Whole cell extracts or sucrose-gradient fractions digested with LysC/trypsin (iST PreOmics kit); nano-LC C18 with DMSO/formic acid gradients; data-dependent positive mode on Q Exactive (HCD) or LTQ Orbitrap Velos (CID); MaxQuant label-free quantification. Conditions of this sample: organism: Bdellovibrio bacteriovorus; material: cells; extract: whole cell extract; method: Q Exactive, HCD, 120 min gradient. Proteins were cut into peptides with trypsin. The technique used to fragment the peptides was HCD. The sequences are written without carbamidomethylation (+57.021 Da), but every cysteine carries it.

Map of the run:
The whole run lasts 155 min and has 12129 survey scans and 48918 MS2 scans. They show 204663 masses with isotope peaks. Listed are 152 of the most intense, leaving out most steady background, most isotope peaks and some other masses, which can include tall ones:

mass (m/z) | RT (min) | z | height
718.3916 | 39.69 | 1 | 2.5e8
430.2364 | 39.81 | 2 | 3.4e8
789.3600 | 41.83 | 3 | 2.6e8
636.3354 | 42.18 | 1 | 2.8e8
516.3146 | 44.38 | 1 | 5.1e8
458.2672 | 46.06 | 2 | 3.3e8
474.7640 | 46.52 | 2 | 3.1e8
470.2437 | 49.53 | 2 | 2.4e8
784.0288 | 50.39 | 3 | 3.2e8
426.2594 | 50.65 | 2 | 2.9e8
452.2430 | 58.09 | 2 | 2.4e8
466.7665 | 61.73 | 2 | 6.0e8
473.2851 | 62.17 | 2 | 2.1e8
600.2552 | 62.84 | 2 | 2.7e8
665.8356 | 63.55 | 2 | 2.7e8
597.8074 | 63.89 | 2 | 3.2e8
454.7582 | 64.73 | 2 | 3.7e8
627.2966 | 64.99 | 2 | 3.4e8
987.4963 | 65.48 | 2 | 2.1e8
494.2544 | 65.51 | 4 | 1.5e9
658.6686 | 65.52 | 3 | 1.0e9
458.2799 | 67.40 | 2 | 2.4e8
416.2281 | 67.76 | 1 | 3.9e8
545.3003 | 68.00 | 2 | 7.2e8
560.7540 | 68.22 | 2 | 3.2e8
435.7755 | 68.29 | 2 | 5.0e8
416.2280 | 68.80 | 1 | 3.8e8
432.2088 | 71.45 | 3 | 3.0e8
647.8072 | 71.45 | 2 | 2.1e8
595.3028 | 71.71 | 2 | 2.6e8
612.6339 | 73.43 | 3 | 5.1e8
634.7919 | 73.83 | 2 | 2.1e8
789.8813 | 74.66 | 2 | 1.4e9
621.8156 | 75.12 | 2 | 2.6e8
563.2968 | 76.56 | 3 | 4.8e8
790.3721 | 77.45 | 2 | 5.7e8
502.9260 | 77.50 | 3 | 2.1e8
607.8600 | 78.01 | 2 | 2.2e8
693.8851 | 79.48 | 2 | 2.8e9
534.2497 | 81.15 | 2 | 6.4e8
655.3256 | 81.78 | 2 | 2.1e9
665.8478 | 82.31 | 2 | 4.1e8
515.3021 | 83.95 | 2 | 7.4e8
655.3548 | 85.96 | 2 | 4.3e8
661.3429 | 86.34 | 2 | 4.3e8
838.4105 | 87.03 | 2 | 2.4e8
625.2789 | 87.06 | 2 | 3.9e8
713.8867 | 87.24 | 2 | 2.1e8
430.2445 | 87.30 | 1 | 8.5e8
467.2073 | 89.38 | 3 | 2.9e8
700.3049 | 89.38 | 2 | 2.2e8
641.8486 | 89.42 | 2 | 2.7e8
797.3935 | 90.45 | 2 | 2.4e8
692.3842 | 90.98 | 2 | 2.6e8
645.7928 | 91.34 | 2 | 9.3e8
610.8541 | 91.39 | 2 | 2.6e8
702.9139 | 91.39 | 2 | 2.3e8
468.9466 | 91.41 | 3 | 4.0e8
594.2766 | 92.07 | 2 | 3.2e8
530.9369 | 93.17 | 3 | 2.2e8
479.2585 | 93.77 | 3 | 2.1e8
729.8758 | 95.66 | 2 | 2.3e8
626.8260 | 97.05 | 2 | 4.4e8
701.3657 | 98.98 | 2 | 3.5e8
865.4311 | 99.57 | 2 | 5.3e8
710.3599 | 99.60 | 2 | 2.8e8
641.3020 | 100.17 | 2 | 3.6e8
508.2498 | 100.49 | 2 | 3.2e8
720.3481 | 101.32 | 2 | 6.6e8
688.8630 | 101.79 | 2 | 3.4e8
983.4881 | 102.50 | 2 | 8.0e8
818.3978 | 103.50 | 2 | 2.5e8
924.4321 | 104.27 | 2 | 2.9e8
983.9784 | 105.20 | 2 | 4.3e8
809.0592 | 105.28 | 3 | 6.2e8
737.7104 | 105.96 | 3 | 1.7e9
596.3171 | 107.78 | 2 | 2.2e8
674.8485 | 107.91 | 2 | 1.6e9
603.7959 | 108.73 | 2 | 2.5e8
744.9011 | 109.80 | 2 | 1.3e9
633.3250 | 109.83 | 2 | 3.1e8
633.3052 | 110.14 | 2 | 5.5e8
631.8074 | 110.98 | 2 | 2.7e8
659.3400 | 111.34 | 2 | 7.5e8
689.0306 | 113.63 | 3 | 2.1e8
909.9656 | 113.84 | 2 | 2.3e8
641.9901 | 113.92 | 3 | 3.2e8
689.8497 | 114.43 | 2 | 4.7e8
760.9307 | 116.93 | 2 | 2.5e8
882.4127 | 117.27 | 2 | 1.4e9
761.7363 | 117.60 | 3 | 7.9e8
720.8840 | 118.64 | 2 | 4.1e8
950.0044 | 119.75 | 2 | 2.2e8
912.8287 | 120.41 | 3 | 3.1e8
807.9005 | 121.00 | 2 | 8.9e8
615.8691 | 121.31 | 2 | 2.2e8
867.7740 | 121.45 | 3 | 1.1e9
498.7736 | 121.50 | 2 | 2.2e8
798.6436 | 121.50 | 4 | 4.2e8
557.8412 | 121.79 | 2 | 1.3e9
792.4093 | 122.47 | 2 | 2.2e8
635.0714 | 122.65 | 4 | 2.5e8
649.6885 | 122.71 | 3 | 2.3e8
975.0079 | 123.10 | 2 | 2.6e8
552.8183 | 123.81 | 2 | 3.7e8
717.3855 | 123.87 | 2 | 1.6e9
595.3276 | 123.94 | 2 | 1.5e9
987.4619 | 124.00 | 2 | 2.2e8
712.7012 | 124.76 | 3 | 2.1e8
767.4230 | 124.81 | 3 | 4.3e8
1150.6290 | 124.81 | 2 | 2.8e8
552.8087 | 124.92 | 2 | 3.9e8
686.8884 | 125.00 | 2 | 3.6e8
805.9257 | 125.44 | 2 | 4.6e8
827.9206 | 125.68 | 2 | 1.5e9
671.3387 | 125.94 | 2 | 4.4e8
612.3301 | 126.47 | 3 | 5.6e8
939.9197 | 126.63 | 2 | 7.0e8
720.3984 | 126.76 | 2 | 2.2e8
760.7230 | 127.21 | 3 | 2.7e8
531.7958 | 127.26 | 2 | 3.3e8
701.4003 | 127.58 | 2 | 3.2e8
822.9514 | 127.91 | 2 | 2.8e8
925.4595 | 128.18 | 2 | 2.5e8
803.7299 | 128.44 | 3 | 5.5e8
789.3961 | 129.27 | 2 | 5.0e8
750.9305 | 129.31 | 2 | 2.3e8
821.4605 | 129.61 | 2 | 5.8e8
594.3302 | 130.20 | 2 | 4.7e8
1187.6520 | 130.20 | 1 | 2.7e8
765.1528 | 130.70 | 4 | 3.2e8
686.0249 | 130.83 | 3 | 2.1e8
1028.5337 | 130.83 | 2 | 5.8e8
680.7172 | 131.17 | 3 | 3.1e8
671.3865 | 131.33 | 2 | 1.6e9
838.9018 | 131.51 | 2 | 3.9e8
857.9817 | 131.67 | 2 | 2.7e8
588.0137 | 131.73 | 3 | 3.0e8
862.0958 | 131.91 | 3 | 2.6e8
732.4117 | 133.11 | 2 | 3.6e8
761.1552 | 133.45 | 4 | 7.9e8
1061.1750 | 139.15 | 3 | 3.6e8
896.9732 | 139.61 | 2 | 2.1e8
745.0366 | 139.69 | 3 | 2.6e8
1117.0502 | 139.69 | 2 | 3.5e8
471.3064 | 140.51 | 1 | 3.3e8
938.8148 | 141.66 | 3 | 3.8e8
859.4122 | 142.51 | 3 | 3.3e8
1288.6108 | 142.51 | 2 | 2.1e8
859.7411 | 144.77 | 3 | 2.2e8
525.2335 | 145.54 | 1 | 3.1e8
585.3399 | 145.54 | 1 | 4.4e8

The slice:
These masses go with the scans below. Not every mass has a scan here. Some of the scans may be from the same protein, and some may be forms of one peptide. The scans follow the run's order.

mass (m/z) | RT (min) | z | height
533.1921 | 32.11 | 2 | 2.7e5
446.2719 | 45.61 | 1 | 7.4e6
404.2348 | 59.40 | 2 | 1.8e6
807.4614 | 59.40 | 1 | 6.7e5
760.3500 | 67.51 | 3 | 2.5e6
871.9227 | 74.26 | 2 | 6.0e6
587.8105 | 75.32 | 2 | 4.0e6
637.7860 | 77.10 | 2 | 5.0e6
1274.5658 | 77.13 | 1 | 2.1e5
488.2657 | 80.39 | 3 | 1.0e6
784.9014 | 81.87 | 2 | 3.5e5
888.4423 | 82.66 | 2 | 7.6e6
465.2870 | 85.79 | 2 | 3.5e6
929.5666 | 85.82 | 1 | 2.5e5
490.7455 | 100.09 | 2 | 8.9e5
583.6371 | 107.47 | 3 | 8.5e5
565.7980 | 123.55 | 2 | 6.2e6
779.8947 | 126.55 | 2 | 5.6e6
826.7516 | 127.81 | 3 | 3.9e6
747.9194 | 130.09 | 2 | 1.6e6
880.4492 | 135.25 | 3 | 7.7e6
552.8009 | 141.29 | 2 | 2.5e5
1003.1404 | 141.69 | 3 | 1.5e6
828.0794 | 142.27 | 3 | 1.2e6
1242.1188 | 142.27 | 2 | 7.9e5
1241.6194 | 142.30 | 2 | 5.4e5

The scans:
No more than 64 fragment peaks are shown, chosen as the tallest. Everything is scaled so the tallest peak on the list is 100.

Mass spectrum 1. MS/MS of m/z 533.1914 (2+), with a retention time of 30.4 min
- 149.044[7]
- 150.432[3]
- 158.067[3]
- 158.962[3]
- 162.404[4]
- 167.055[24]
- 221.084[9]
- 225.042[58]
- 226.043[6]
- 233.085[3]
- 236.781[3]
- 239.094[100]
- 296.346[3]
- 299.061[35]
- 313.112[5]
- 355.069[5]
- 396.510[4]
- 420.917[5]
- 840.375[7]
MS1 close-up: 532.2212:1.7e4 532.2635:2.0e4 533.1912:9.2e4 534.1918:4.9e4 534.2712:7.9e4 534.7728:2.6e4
Matches: no confident match

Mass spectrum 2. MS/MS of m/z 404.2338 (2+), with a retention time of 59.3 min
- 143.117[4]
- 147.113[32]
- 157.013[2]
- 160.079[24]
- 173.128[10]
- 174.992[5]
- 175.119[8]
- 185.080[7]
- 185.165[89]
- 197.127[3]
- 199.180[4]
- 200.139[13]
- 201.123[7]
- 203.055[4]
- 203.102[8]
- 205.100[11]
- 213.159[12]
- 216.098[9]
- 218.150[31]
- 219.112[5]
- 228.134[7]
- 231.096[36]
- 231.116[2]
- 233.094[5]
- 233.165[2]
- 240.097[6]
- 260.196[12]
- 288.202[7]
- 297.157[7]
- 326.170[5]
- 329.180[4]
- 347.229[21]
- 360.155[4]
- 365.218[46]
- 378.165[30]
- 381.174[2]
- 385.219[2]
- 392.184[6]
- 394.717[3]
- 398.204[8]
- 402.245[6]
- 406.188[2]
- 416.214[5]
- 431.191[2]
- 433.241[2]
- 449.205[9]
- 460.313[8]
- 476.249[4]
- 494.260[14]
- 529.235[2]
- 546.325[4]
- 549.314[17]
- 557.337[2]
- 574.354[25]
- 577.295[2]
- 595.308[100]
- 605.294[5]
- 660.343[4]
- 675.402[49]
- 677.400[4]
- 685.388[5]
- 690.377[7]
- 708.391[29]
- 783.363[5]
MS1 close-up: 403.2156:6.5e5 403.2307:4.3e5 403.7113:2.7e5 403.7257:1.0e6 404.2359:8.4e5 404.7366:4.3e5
Matches: {"VITEFAK": "99%"}
Source protein: Holliday junction branch migration complex subunit RuvB (ruvB, P61529)
Fragment matches:
y1: 147.113
a2: 185.165
y2-H2O: 200.139
y2-NH3: 201.123
int. TE-CO: 203.102
b2: 213.159
y2: 218.150
int. FA: 219.112
int. TE: 231.096
int. TEF-H2O: 360.155
y3: 365.218
int. TEF: 378.165
int. TEFA: 449.205
y4-H2O: 476.249
y4: 494.260
y5-H2O: 577.295
y5: 595.308
y6-H2O: 690.377
y6: 708.391

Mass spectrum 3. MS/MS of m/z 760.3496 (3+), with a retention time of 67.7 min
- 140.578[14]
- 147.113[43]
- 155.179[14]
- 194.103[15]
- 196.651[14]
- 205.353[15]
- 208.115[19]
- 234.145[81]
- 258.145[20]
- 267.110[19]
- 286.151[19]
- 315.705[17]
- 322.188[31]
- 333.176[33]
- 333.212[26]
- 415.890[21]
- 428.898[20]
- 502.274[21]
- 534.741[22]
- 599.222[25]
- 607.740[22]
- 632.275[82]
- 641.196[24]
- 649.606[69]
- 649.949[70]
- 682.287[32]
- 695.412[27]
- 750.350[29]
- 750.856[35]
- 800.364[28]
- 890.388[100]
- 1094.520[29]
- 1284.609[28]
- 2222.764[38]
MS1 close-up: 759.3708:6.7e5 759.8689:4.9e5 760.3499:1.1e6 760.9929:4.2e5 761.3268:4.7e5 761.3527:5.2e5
Matches: unknown

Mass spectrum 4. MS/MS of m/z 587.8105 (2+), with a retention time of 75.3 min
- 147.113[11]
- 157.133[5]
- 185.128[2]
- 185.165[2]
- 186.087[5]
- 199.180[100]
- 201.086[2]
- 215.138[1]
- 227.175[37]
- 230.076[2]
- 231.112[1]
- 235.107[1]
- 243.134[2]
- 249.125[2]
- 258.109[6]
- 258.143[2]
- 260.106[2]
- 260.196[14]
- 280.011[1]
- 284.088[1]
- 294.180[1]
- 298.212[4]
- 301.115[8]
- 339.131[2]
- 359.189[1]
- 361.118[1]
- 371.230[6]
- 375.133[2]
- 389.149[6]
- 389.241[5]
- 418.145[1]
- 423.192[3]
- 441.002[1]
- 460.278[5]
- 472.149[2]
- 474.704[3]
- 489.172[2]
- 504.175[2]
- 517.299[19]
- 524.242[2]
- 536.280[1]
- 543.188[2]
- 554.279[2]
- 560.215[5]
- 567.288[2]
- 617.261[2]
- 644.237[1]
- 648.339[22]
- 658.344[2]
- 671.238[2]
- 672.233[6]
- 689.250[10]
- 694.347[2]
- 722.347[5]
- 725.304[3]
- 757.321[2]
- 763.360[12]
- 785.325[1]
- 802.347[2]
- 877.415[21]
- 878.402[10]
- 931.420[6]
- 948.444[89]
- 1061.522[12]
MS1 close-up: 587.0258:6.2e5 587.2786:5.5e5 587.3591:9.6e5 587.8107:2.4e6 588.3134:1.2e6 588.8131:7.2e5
Matches: {"IIANDMGAEIK": "99%"}
Source protein: Holliday junction branch migration complex subunit RuvB (ruvB, P61529)
Fragment matches:
y1: 147.113
int. IA-CO: 157.133
int. IA: 185.128
int. AN: 186.087
a2: 199.180
int. AE: 201.086
int. EI-CO: 215.138
b2: 227.175
int. ND: 230.076
int. EI: 243.134
int. GAE: 258.109
int. MGA: 260.106
y2: 260.196
b3: 298.212
int. AND: 301.115
int. NDM: 361.118
y3-H2O: 371.230
int. DMGA: 375.133
int. MGAE: 389.149
y3: 389.241
y4: 460.278
y5: 517.299
y6: 648.339
y7: 763.360
y8: 877.415
y9-NH3: 931.420
y9: 948.444
y10: 1061.522

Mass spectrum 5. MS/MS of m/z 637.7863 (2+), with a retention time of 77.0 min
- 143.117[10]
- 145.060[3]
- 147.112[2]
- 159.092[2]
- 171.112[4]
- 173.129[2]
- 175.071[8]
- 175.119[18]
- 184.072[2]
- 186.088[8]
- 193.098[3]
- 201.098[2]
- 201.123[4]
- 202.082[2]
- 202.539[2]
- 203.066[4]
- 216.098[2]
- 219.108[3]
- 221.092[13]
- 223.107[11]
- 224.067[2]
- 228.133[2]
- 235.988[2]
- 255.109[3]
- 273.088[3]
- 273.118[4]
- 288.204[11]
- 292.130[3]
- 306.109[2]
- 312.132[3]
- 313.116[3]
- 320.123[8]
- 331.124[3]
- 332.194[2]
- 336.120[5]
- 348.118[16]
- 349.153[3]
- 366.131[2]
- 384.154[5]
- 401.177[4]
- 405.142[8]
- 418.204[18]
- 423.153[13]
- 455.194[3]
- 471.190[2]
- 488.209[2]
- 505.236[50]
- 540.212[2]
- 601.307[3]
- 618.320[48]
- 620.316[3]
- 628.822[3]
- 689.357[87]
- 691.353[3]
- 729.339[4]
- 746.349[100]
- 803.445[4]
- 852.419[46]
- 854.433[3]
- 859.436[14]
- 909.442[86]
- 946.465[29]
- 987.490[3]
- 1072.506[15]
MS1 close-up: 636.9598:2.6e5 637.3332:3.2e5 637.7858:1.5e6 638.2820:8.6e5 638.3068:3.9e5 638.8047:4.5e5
Matches: {"DSYGYALSGGER": "99%"}
Source protein: ABC-type nitrate transporter, ATPase component (nrtD, Q6MPL0)
Fragment matches:
int. SG: 145.060
int. LS-CO: 173.129
a2: 175.071
y1: 175.119
int. SGG-H2O: 184.072
int. YG-CO: 193.098
int. LS: 201.123
int. SGG: 202.082
b2: 203.066
int. YG: 221.092
int. GYA: 292.130
int. SGGE: 331.124
b3-H2O: 348.118
b3: 366.131
int. YGY: 384.154
y4-NH3: 401.177
b4-H2O: 405.142
y4: 418.204
b4: 423.153
int. YGYA: 455.194
int. SYGY: 471.190
y5-NH3: 488.209
y5: 505.236
y6: 618.320
y7: 689.357
y8: 852.419
y9: 909.442
y10: 1072.506

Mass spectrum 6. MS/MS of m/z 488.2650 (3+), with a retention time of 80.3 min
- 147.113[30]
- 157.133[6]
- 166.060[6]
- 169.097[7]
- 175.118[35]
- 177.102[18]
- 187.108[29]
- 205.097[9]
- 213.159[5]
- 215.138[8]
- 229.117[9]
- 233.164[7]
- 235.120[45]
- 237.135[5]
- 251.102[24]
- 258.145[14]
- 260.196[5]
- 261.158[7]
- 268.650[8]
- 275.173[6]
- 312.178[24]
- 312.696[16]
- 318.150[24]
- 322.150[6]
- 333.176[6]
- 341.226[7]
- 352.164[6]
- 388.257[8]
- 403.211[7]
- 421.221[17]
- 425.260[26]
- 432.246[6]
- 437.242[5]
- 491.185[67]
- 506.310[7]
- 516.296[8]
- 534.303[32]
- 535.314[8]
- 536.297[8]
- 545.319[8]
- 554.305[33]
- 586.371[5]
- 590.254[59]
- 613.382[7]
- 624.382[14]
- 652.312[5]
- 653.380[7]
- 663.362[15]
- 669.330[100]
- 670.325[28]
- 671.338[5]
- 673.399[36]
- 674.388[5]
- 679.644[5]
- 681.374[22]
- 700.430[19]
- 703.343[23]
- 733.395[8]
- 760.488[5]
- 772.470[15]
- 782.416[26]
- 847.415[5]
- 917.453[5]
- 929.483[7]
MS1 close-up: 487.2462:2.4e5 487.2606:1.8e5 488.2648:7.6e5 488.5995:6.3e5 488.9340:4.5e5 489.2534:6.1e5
Matches: {"PHSVLFIDEIHR": "99%"}
Source protein: Holliday junction branch migration complex subunit RuvB (ruvB, P61529)
Fragment matches:
int. SV-H2O: 169.097
y1: 175.118
int. SV: 187.108
int. VL: 213.159
int. ID: 229.117
int. LF-CO: 233.164
b2: 235.120
int. LF: 261.158
y4-H2O^2: 268.650
y2: 312.178
b3: 322.150
b4-H2O: 403.211
b4: 421.221
y3: 425.260
a5: 506.310
b5-H2O: 516.296
b5: 534.303
y4-H2O: 536.297
y4: 554.305
y5-NH3: 652.312
a6: 653.380
b6-H2O: 663.362
y5: 669.330
b6: 681.374
y6: 782.416
y7: 929.483

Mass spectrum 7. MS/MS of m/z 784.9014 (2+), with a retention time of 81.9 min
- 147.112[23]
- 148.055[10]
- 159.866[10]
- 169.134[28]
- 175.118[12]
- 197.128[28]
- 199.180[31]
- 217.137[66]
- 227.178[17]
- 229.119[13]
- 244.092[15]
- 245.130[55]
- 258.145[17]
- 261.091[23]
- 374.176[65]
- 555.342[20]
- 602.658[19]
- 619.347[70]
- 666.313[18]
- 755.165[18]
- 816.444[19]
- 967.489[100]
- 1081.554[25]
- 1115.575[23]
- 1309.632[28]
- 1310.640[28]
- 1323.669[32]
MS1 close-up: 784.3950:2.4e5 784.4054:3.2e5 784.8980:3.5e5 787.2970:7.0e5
Matches: no reliable match

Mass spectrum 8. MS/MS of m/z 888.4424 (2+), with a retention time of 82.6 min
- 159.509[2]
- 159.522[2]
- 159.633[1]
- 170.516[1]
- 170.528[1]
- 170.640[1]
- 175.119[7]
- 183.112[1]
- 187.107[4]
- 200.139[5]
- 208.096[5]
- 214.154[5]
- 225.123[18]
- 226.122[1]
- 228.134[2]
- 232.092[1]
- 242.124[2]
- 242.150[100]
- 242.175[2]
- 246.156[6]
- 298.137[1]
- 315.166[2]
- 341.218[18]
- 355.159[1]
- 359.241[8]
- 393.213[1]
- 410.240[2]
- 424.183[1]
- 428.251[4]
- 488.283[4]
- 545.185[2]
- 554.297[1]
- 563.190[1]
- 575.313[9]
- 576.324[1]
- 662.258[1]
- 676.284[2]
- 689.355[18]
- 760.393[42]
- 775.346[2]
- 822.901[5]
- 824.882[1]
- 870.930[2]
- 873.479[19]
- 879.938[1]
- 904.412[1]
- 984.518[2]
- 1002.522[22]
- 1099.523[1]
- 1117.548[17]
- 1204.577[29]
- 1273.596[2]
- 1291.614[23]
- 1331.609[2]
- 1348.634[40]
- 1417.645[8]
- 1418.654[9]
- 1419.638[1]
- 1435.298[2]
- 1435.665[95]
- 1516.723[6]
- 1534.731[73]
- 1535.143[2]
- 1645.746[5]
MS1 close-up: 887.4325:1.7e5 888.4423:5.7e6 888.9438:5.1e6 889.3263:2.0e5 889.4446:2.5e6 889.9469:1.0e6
Matches: {"IQVSGSSDEIANSELAR": "70%", "IQVSGSSDEIANSEIAR": "25%"}
Mass alone cannot separate the I and L versions.
Source protein: ABC-type nitrate transporter, ATPase component (nrtD, Q6MPL0)
Fragment matches, taking the likeliest candidate:
y1: 175.119
int. VS: 187.107
int. QV-CO: 200.139
a2: 214.154
b2-NH3: 225.123
int. QV: 228.134
int. SGS: 232.092
b2: 242.150
y2: 246.156
int. QVS: 315.166
b3: 341.218
y3: 359.241
b4-H2O: 410.240
b4: 428.251
y4: 488.283
b6-H2O: 554.297
y5: 575.313
y6: 689.355
y7: 760.393
y16-H2O^2: 822.901
y8: 873.479
y9-H2O: 984.518
y9: 1002.522
y10: 1117.548
y11: 1204.577
y12-H2O: 1273.596
y12: 1291.614
y13-NH3: 1331.609
y13: 1348.634
b14: 1417.645
b14+i: 1418.654
y14: 1435.665
y15-H2O: 1516.723
y15: 1534.731

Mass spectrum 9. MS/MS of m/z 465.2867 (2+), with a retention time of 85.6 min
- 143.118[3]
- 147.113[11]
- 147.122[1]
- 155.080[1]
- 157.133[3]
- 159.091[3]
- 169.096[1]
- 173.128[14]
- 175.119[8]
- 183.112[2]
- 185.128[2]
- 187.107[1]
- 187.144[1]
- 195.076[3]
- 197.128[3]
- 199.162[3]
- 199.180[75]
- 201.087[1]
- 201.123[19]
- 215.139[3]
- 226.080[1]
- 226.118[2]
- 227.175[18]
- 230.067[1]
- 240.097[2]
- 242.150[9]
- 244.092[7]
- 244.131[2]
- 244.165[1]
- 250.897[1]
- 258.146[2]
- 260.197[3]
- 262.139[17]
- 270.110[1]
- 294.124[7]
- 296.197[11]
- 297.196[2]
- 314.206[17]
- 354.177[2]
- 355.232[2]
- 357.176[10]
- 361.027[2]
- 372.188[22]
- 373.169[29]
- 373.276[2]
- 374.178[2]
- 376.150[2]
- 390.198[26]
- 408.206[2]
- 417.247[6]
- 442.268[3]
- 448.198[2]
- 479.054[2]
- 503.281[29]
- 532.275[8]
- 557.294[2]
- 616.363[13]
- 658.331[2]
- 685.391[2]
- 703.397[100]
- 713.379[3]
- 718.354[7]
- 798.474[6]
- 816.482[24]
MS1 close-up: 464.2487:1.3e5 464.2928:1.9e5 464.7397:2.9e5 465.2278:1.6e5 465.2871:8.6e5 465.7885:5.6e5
Matches: {"ILSLIQDK": "99%"}
Source protein: Holliday junction branch migration complex subunit RuvB (ruvB, P61529)
Fragment matches:
y1: 147.113
int. LS-CO: 173.128
int. LS-H2O: 183.112
a2: 199.180
int. LS: 201.123
b2: 227.175
int. IQ: 242.150
int. QD: 244.092
y2-H2O: 244.131
y2: 262.139
b3-H2O: 296.197
b3: 314.206
int. LIQ: 355.232
int. IQD: 357.176
y3-H2O: 372.188
y3-NH3: 373.169
y3: 390.198
int. SLIQ: 442.268
y4: 503.281
y5: 616.363
y6-H2O: 685.391
y6: 703.397
y7-H2O: 798.474
y7: 816.482

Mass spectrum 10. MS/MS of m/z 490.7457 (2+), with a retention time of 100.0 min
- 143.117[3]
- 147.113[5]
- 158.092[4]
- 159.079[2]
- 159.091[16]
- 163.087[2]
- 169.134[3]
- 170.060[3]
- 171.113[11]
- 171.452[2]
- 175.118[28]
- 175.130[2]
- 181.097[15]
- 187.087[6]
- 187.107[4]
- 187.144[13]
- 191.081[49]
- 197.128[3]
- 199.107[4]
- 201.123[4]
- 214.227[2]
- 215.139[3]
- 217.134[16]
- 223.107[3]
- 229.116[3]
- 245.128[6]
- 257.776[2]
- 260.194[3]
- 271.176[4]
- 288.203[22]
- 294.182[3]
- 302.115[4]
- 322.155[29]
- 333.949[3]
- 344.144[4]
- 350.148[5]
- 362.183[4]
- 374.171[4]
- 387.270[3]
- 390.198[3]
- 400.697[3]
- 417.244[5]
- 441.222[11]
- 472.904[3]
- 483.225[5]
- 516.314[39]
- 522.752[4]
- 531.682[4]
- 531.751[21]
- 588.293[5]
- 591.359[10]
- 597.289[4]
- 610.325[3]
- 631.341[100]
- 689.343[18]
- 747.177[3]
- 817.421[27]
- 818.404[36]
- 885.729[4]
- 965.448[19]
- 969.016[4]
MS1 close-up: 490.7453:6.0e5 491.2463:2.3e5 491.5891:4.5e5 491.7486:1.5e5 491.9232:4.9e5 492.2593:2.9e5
Matches: {"YWDVELR": "99%"}
Source protein: Glutamate decarboxylase alpha (gadA, P58228, Escherichia coli) (or a close relative)
Fragment matches:
y1-NH3: 158.092
imm. W: 159.091
y1: 175.118
int. VE-CO: 201.123
int. VE: 229.116
y2-NH3: 271.176
y2: 288.203
int. WD: 302.115
a2: 322.155
int. DVE: 344.144
b2: 350.148
y6-NH3^2: 400.697
y3: 417.244
y4: 516.314
y5: 631.341
y6: 817.421

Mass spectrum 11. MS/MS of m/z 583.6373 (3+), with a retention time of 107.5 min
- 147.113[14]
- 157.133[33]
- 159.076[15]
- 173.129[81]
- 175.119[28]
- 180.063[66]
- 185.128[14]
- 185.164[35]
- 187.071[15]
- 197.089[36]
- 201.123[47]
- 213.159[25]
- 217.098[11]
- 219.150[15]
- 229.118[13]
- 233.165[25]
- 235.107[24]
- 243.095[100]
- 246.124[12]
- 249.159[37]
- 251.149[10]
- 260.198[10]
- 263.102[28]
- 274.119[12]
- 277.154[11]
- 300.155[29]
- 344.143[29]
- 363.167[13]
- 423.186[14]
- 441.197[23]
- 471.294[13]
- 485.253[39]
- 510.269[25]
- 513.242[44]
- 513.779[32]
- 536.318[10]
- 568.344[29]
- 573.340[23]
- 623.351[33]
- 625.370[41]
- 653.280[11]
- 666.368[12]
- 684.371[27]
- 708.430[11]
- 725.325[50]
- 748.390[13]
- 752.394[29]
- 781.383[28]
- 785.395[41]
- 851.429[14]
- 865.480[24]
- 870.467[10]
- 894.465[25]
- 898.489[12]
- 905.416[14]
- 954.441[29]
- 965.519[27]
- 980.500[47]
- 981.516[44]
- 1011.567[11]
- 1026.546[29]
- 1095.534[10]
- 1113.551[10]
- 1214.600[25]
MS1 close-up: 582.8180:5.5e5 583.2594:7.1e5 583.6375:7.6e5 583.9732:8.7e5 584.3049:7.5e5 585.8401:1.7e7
Matches: {"GESLDHVLLCGPPGLGK": "90%"}
Source protein: Holliday junction branch migration complex subunit RuvB (ruvB, P61529)
Fragment matches:
y1: 147.113
a2: 159.076
b2: 187.071
y5: 471.294
y6: 568.344
y7: 625.370
y8: 785.395
b8: 851.429
y9: 898.489
y10: 1011.567

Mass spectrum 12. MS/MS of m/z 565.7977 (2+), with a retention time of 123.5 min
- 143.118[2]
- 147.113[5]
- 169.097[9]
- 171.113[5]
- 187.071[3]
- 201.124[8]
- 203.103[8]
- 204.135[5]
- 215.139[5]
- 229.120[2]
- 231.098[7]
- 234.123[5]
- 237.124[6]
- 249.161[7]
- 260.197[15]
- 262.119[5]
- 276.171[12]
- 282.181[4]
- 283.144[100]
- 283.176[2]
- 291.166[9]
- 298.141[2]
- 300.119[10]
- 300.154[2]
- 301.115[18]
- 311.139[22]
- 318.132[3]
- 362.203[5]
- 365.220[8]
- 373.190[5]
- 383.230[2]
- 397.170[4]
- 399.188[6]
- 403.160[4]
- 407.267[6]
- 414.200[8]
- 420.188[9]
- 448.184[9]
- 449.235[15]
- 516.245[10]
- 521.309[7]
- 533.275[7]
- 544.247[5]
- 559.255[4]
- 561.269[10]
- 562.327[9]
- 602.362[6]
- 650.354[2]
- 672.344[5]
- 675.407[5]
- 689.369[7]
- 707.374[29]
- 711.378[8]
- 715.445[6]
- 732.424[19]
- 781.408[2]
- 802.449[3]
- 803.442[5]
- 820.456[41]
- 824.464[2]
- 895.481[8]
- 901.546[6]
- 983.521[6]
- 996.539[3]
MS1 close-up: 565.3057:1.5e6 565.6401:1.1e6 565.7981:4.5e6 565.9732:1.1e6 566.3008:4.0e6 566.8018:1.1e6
Matches: {"FYLGENFKL": "99%"}
Source protein: ABC-type nitrate transporter, ATPase component (nrtD, Q6MPL0)
Fragment matches:
int. LG-CO: 143.118
int. LG: 171.113
int. GE: 187.071
int. NF-CO: 234.123
y2: 260.197
int. NF: 262.119
int. FK: 276.171
a2: 283.144
int. LGE: 300.154
int. GEN: 301.115
b2: 311.139
y3: 407.267
int. LGEN: 414.200
int. GENF: 448.184
y4: 521.309
y5: 650.354
y6-H2O: 689.369
y6: 707.374
y7-H2O: 802.449
y7: 820.456
y8: 983.521
Likely co-fragmented peptide: TESVPAITYGLLSASGK, 3+, precursor 565.31. Ions: y1 147.113, y2 204.135, b2 231.098, y3 291.166, b3 318.132, y4 362.203, y5 449.235, y7 675.407, y8 732.424, y10 996.539

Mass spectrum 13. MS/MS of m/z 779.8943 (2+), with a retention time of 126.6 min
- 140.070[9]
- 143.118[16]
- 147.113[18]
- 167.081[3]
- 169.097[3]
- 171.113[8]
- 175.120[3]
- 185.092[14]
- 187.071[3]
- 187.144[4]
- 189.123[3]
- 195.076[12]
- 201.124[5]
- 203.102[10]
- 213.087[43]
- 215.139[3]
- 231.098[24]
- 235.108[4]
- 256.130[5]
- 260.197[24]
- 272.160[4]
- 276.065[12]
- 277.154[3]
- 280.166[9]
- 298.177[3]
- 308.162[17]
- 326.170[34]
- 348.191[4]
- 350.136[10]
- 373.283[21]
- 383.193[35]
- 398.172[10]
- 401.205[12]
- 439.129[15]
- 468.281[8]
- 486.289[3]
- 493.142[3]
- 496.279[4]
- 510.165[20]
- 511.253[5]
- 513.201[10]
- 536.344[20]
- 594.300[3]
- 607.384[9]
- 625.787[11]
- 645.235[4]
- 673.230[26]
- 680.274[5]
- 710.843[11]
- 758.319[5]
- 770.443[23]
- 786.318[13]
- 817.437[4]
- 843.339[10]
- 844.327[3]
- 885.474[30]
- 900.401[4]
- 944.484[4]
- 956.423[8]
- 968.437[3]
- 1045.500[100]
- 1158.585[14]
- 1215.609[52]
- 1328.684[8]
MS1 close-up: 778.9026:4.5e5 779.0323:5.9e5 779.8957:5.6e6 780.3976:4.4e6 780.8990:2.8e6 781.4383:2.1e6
Matches: {"ETLGICDYAYILK": "99%"}
Source protein: ABC-type nitrate transporter, ATPase component (nrtD, Q6MPL0)
Fragment matches:
int. LG-CO: 143.118
y1: 147.113
int. LG: 171.113
int. TL-CO: 187.144
a2: 203.102
b2-H2O: 213.087
int. TL: 215.139
b2: 231.098
int. YA: 235.108
y2: 260.197
int. TLG: 272.160
int. CD: 276.065
int. YI: 277.154
b3-H2O: 326.170
int. AYI: 348.191
int. DYA: 350.136
y3: 373.283
b4-H2O: 383.193
int. YAY: 398.172
b4: 401.205
int. CDY: 439.129
b5-H2O: 496.279
int. CDYA: 510.165
int. YAYI: 511.253
int. DYAY: 513.201
y4: 536.344
y5: 607.384
y6: 770.443
y7: 885.474
y8: 1045.500
y9: 1158.585
y10: 1215.609
y11: 1328.684

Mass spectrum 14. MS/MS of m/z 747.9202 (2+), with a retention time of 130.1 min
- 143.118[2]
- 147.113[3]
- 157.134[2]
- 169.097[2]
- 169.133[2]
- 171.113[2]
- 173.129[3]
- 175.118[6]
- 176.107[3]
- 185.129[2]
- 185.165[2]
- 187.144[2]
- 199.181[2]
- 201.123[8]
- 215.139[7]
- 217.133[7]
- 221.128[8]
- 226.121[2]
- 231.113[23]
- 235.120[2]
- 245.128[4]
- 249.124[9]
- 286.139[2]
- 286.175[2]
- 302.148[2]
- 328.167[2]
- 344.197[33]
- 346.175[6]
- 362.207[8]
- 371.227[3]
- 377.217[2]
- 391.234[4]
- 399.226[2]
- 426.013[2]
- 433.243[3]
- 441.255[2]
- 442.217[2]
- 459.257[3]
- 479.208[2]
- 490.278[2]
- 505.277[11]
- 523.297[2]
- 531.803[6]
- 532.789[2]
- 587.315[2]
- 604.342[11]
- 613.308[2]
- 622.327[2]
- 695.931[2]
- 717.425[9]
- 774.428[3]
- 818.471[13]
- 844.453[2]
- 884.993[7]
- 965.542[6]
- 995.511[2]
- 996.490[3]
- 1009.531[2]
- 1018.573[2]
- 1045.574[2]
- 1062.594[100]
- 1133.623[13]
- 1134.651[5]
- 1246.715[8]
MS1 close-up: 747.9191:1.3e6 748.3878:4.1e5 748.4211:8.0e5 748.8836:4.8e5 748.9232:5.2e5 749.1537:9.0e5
Matches: {"FTLAPFTLVGATTR": "99%"}
Source protein: Holliday junction branch migration complex subunit RuvB (ruvB, P61529)
Fragment matches:
int. LA-CO: 157.134
int. AP: 169.097
y1: 175.118
int. LA: 185.129
int. TL-CO: 187.144
int. TL: 215.139
int. PF-CO: 217.133
a2: 221.128
b2-H2O: 231.113
int. PF: 245.128
b2: 249.124
int. TLA: 286.175
int. PFT-H2O: 328.167
b3-H2O: 344.197
int. PFT: 346.175
b3: 362.207
int. TLVG: 371.227
y3: 377.217
b4: 433.243
int. PFTL: 459.257
y5: 505.277
y10^2: 531.803
y6-NH3: 587.315
y6: 604.342
y7: 717.425
y8: 818.471
y9: 965.542
y10-NH3: 1045.574
y10: 1062.594
y11: 1133.623
y12: 1246.715

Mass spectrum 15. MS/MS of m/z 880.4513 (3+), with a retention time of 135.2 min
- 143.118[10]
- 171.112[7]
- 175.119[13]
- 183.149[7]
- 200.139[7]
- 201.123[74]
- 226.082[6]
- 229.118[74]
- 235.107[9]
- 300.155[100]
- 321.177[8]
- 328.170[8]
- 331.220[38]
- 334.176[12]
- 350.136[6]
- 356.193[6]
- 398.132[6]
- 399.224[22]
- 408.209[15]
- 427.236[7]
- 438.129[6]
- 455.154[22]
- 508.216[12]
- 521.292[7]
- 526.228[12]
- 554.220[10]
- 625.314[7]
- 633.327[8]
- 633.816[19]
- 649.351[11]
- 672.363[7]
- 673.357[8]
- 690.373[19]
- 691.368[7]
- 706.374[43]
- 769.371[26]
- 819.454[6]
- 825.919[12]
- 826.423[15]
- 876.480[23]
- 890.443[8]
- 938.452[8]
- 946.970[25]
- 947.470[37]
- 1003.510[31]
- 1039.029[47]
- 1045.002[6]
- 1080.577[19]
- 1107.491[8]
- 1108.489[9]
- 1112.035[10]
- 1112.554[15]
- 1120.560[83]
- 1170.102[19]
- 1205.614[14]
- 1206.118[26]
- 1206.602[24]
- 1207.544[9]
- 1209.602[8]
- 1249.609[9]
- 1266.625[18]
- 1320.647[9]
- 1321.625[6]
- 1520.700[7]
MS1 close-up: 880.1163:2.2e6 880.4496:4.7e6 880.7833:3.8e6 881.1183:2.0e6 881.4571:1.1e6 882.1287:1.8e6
Matches: {"DIAVYALNQLGVDQYGLDLMDRR as its M+1 isotope": "98%"}
Source protein: Holliday junction branch migration complex subunit RuvB (ruvB, P61529)
Fragment matches:
int. AV-CO: 143.118
int. AV: 171.112
y1: 175.119
a2: 201.123
b2: 229.118
int. YA: 235.107
b3: 300.155
y2: 331.220
int. AVY: 334.176
int. LNQ: 356.193
b4: 399.224
b6: 633.327
y10^2: 633.816
y5-H2O: 672.363
y5: 690.373
y13^2: 769.371
y14^2: 825.919
y14^2+i: 826.423
y16-NH3^2: 938.452
y16^2: 946.970
y16^2+i: 947.470
y17^2: 1003.510
y18^2: 1039.029
y19^2: 1120.560
y20^2: 1170.102
y21^2: 1205.614
y21^2+i: 1206.118
y10-NH3: 1249.609
y10: 1266.625

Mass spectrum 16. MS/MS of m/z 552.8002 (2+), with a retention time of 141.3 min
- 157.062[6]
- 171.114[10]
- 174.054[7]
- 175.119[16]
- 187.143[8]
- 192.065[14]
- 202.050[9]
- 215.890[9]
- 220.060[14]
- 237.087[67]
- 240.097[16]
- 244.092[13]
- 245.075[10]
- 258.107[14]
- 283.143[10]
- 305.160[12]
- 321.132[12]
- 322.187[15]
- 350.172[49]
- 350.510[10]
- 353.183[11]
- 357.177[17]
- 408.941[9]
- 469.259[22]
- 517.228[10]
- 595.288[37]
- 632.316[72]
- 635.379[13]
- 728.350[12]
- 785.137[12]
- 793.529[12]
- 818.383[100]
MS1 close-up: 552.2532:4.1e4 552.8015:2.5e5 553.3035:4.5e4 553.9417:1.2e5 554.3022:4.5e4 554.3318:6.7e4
Matches: unidentified

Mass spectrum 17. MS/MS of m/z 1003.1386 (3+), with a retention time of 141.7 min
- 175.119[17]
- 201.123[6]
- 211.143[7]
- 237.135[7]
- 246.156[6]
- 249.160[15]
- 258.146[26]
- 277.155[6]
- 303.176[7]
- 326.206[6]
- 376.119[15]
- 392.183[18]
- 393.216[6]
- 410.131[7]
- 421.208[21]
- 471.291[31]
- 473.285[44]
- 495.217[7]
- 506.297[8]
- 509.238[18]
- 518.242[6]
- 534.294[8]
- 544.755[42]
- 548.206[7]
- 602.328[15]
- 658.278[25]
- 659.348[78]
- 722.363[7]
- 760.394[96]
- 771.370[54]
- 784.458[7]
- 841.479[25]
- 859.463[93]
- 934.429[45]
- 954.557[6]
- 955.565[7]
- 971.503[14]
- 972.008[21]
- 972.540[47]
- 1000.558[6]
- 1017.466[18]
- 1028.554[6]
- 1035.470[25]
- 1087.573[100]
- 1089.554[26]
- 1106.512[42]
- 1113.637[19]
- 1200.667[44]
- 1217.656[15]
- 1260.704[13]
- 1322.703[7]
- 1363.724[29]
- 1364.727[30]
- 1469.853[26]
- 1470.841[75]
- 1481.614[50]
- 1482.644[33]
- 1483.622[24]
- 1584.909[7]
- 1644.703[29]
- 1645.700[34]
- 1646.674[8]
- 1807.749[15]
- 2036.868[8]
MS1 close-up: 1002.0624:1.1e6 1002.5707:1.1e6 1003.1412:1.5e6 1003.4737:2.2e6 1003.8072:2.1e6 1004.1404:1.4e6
Matches: {"HVEEYLYTAMEDYYIDIVTGEGLGAR": "99%"}
Source protein: Holliday junction branch migration complex subunit RuvB (ruvB, P61529)
Fragment matches:
y1: 175.119
int. VT: 201.123
b2: 237.135
y2: 246.156
int. YL-CO: 249.160
int. YL: 277.155
y3: 303.176
int. MED: 376.119
int. YID: 392.183
y5: 473.285
b4: 495.217
b8-H2O^2: 509.238
b8^2: 518.242
b9-H2O^2: 544.755
y6: 602.328
b5: 658.278
y7: 659.348
y8: 760.394
b6: 771.370
y9: 859.463
b7: 934.429
y10: 972.540
b8-H2O: 1017.466
b8: 1035.470
y11: 1087.573
b9: 1106.512
y12: 1200.667
y13: 1363.724
y13+i: 1364.727
b12: 1481.614
b13: 1644.703
b13+i: 1645.700
b14: 1807.749
Likely co-fragmented peptide: SGLYLPLFSAIGALEPQVK, 2+, precursor 1002.07. Ions: b3 258.146, b4 421.208, y4 471.291, b5 534.294, y7 784.458, y8 841.479, y9 954.557

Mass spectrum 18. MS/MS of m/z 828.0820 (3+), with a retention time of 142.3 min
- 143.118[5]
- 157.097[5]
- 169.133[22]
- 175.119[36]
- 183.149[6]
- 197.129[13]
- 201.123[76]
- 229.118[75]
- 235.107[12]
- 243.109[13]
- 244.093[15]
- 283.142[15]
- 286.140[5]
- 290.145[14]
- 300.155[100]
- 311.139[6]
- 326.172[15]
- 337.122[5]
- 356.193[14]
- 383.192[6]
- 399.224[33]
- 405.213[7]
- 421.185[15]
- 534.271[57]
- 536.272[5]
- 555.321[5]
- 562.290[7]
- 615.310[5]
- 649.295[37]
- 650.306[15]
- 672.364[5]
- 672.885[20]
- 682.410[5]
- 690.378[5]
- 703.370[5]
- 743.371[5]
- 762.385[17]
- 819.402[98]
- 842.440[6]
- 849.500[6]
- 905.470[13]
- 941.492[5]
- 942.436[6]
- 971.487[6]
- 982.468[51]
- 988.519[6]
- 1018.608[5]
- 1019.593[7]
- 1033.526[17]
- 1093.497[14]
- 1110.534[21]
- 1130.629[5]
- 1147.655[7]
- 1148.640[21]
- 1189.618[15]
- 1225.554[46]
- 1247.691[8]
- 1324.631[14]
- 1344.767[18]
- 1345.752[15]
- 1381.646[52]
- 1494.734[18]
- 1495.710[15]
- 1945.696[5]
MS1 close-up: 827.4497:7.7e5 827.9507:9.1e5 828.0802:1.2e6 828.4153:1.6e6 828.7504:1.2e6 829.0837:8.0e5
Matches: {"DIAVYALNQLGVDQYGLDLMDR": "99%"}
Source protein: Holliday junction branch migration complex subunit RuvB (ruvB, P61529)
Fragment matches:
int. GV: 157.097
y1: 175.119
a2: 201.123
b2: 229.118
int. YA: 235.107
int. NQ: 243.109
int. DQ: 244.093
int. GLD: 286.140
y2: 290.145
b3: 300.155
int. LNQ: 356.193
b4: 399.224
int. AVYA: 405.213
y3: 421.185
y4: 534.271
b5: 562.290
b6-H2O: 615.310
y5: 649.295
y6: 762.385
y7: 819.402
b8-H2O: 842.440
b9-NH3: 971.487
y8: 982.468
b9: 988.519
y9-NH3: 1093.497
y9: 1110.534
y10: 1225.554
y11: 1324.631
y12: 1381.646
y13: 1494.734

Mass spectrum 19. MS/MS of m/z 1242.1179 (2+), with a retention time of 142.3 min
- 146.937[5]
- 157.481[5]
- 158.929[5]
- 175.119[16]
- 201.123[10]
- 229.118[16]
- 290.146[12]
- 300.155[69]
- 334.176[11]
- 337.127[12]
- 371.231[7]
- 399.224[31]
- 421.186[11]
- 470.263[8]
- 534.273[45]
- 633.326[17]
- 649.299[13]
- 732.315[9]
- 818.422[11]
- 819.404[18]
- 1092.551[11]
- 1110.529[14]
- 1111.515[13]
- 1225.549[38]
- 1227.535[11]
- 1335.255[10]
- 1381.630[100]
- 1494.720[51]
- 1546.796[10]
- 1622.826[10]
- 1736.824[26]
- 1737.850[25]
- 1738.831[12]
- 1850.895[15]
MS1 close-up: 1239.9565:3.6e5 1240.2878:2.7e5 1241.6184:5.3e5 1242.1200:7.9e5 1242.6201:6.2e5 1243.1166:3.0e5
Matches: {"DIAVYALNQLGVDQYGLDLMDR as its M+1 isotope": "98%"}
Source protein: Holliday junction branch migration complex subunit RuvB (ruvB, P61529)
Fragment matches:
y1: 175.119
a2: 201.123
b2: 229.118
y2: 290.146
b3: 300.155
int. AVY: 334.176
a4: 371.231
b4: 399.224
y3: 421.186
y4: 534.273
b6: 633.326
y5: 649.299
y7: 819.404
y9: 1110.529
y10: 1225.549
y12: 1381.630
y13: 1494.720
y15: 1736.824

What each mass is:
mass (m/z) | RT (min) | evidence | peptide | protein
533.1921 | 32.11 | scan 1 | unknown | -
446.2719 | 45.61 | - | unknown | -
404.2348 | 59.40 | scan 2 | VITEFAK | ruvB
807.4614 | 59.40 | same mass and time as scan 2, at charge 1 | VITEFAK | ruvB
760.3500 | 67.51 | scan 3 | unknown | -
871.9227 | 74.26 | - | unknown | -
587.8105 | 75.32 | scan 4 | IIANDMGAEIK | ruvB
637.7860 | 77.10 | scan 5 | DSYGYALSGGER | nrtD
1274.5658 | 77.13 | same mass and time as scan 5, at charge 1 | DSYGYALSGGER | nrtD
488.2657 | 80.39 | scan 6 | PHSVLFIDEIHR | ruvB
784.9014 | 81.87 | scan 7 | unknown | -
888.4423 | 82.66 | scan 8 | IQVSGSSDEIANSELAR (I or L uncertain) | nrtD
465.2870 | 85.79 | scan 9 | ILSLIQDK | ruvB
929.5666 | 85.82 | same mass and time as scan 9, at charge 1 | ILSLIQDK | ruvB
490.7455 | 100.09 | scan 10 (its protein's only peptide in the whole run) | YWDVELR | gadA (or a close relative) (rests on one peptide)
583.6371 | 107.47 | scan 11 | GESLDHVLLCGPPGLGK | ruvB
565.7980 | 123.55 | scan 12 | FYLGENFKL | nrtD
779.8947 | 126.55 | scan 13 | ETLGICDYAYILK | nrtD
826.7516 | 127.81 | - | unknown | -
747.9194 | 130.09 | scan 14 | FTLAPFTLVGATTR | ruvB
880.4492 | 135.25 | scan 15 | DIAVYALNQLGVDQYGLDLMDRR as its M+1 isotope | ruvB
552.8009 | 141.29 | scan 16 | unknown | -
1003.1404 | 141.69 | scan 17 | HVEEYLYTAMEDYYIDIVTGEGLGAR | ruvB
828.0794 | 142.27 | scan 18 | DIAVYALNQLGVDQYGLDLMDR | ruvB
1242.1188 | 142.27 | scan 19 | DIAVYALNQLGVDQYGLDLMDR as its M+1 isotope | ruvB
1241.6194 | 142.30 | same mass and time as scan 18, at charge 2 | DIAVYALNQLGVDQYGLDLMDR | ruvB

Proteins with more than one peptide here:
- Scans 2, 4, 6, 9, 11, 14, 15, 17, 18 and 19: 9 peptides of Holliday junction branch migration complex subunit RuvB (ruvB, P61529). These scans cover residues 49-65, 71-81, 103-114, 118-143, 147-160, 242-272 and 316-322 of its 329 residues.
- Scans 5, 8, 12 and 13: 4 peptides of ABC-type nitrate transporter, ATPase component (nrtD, Q6MPL0). These scans cover residues 131-142, 198-210, 214-230 and 232-240 of its 240 residues.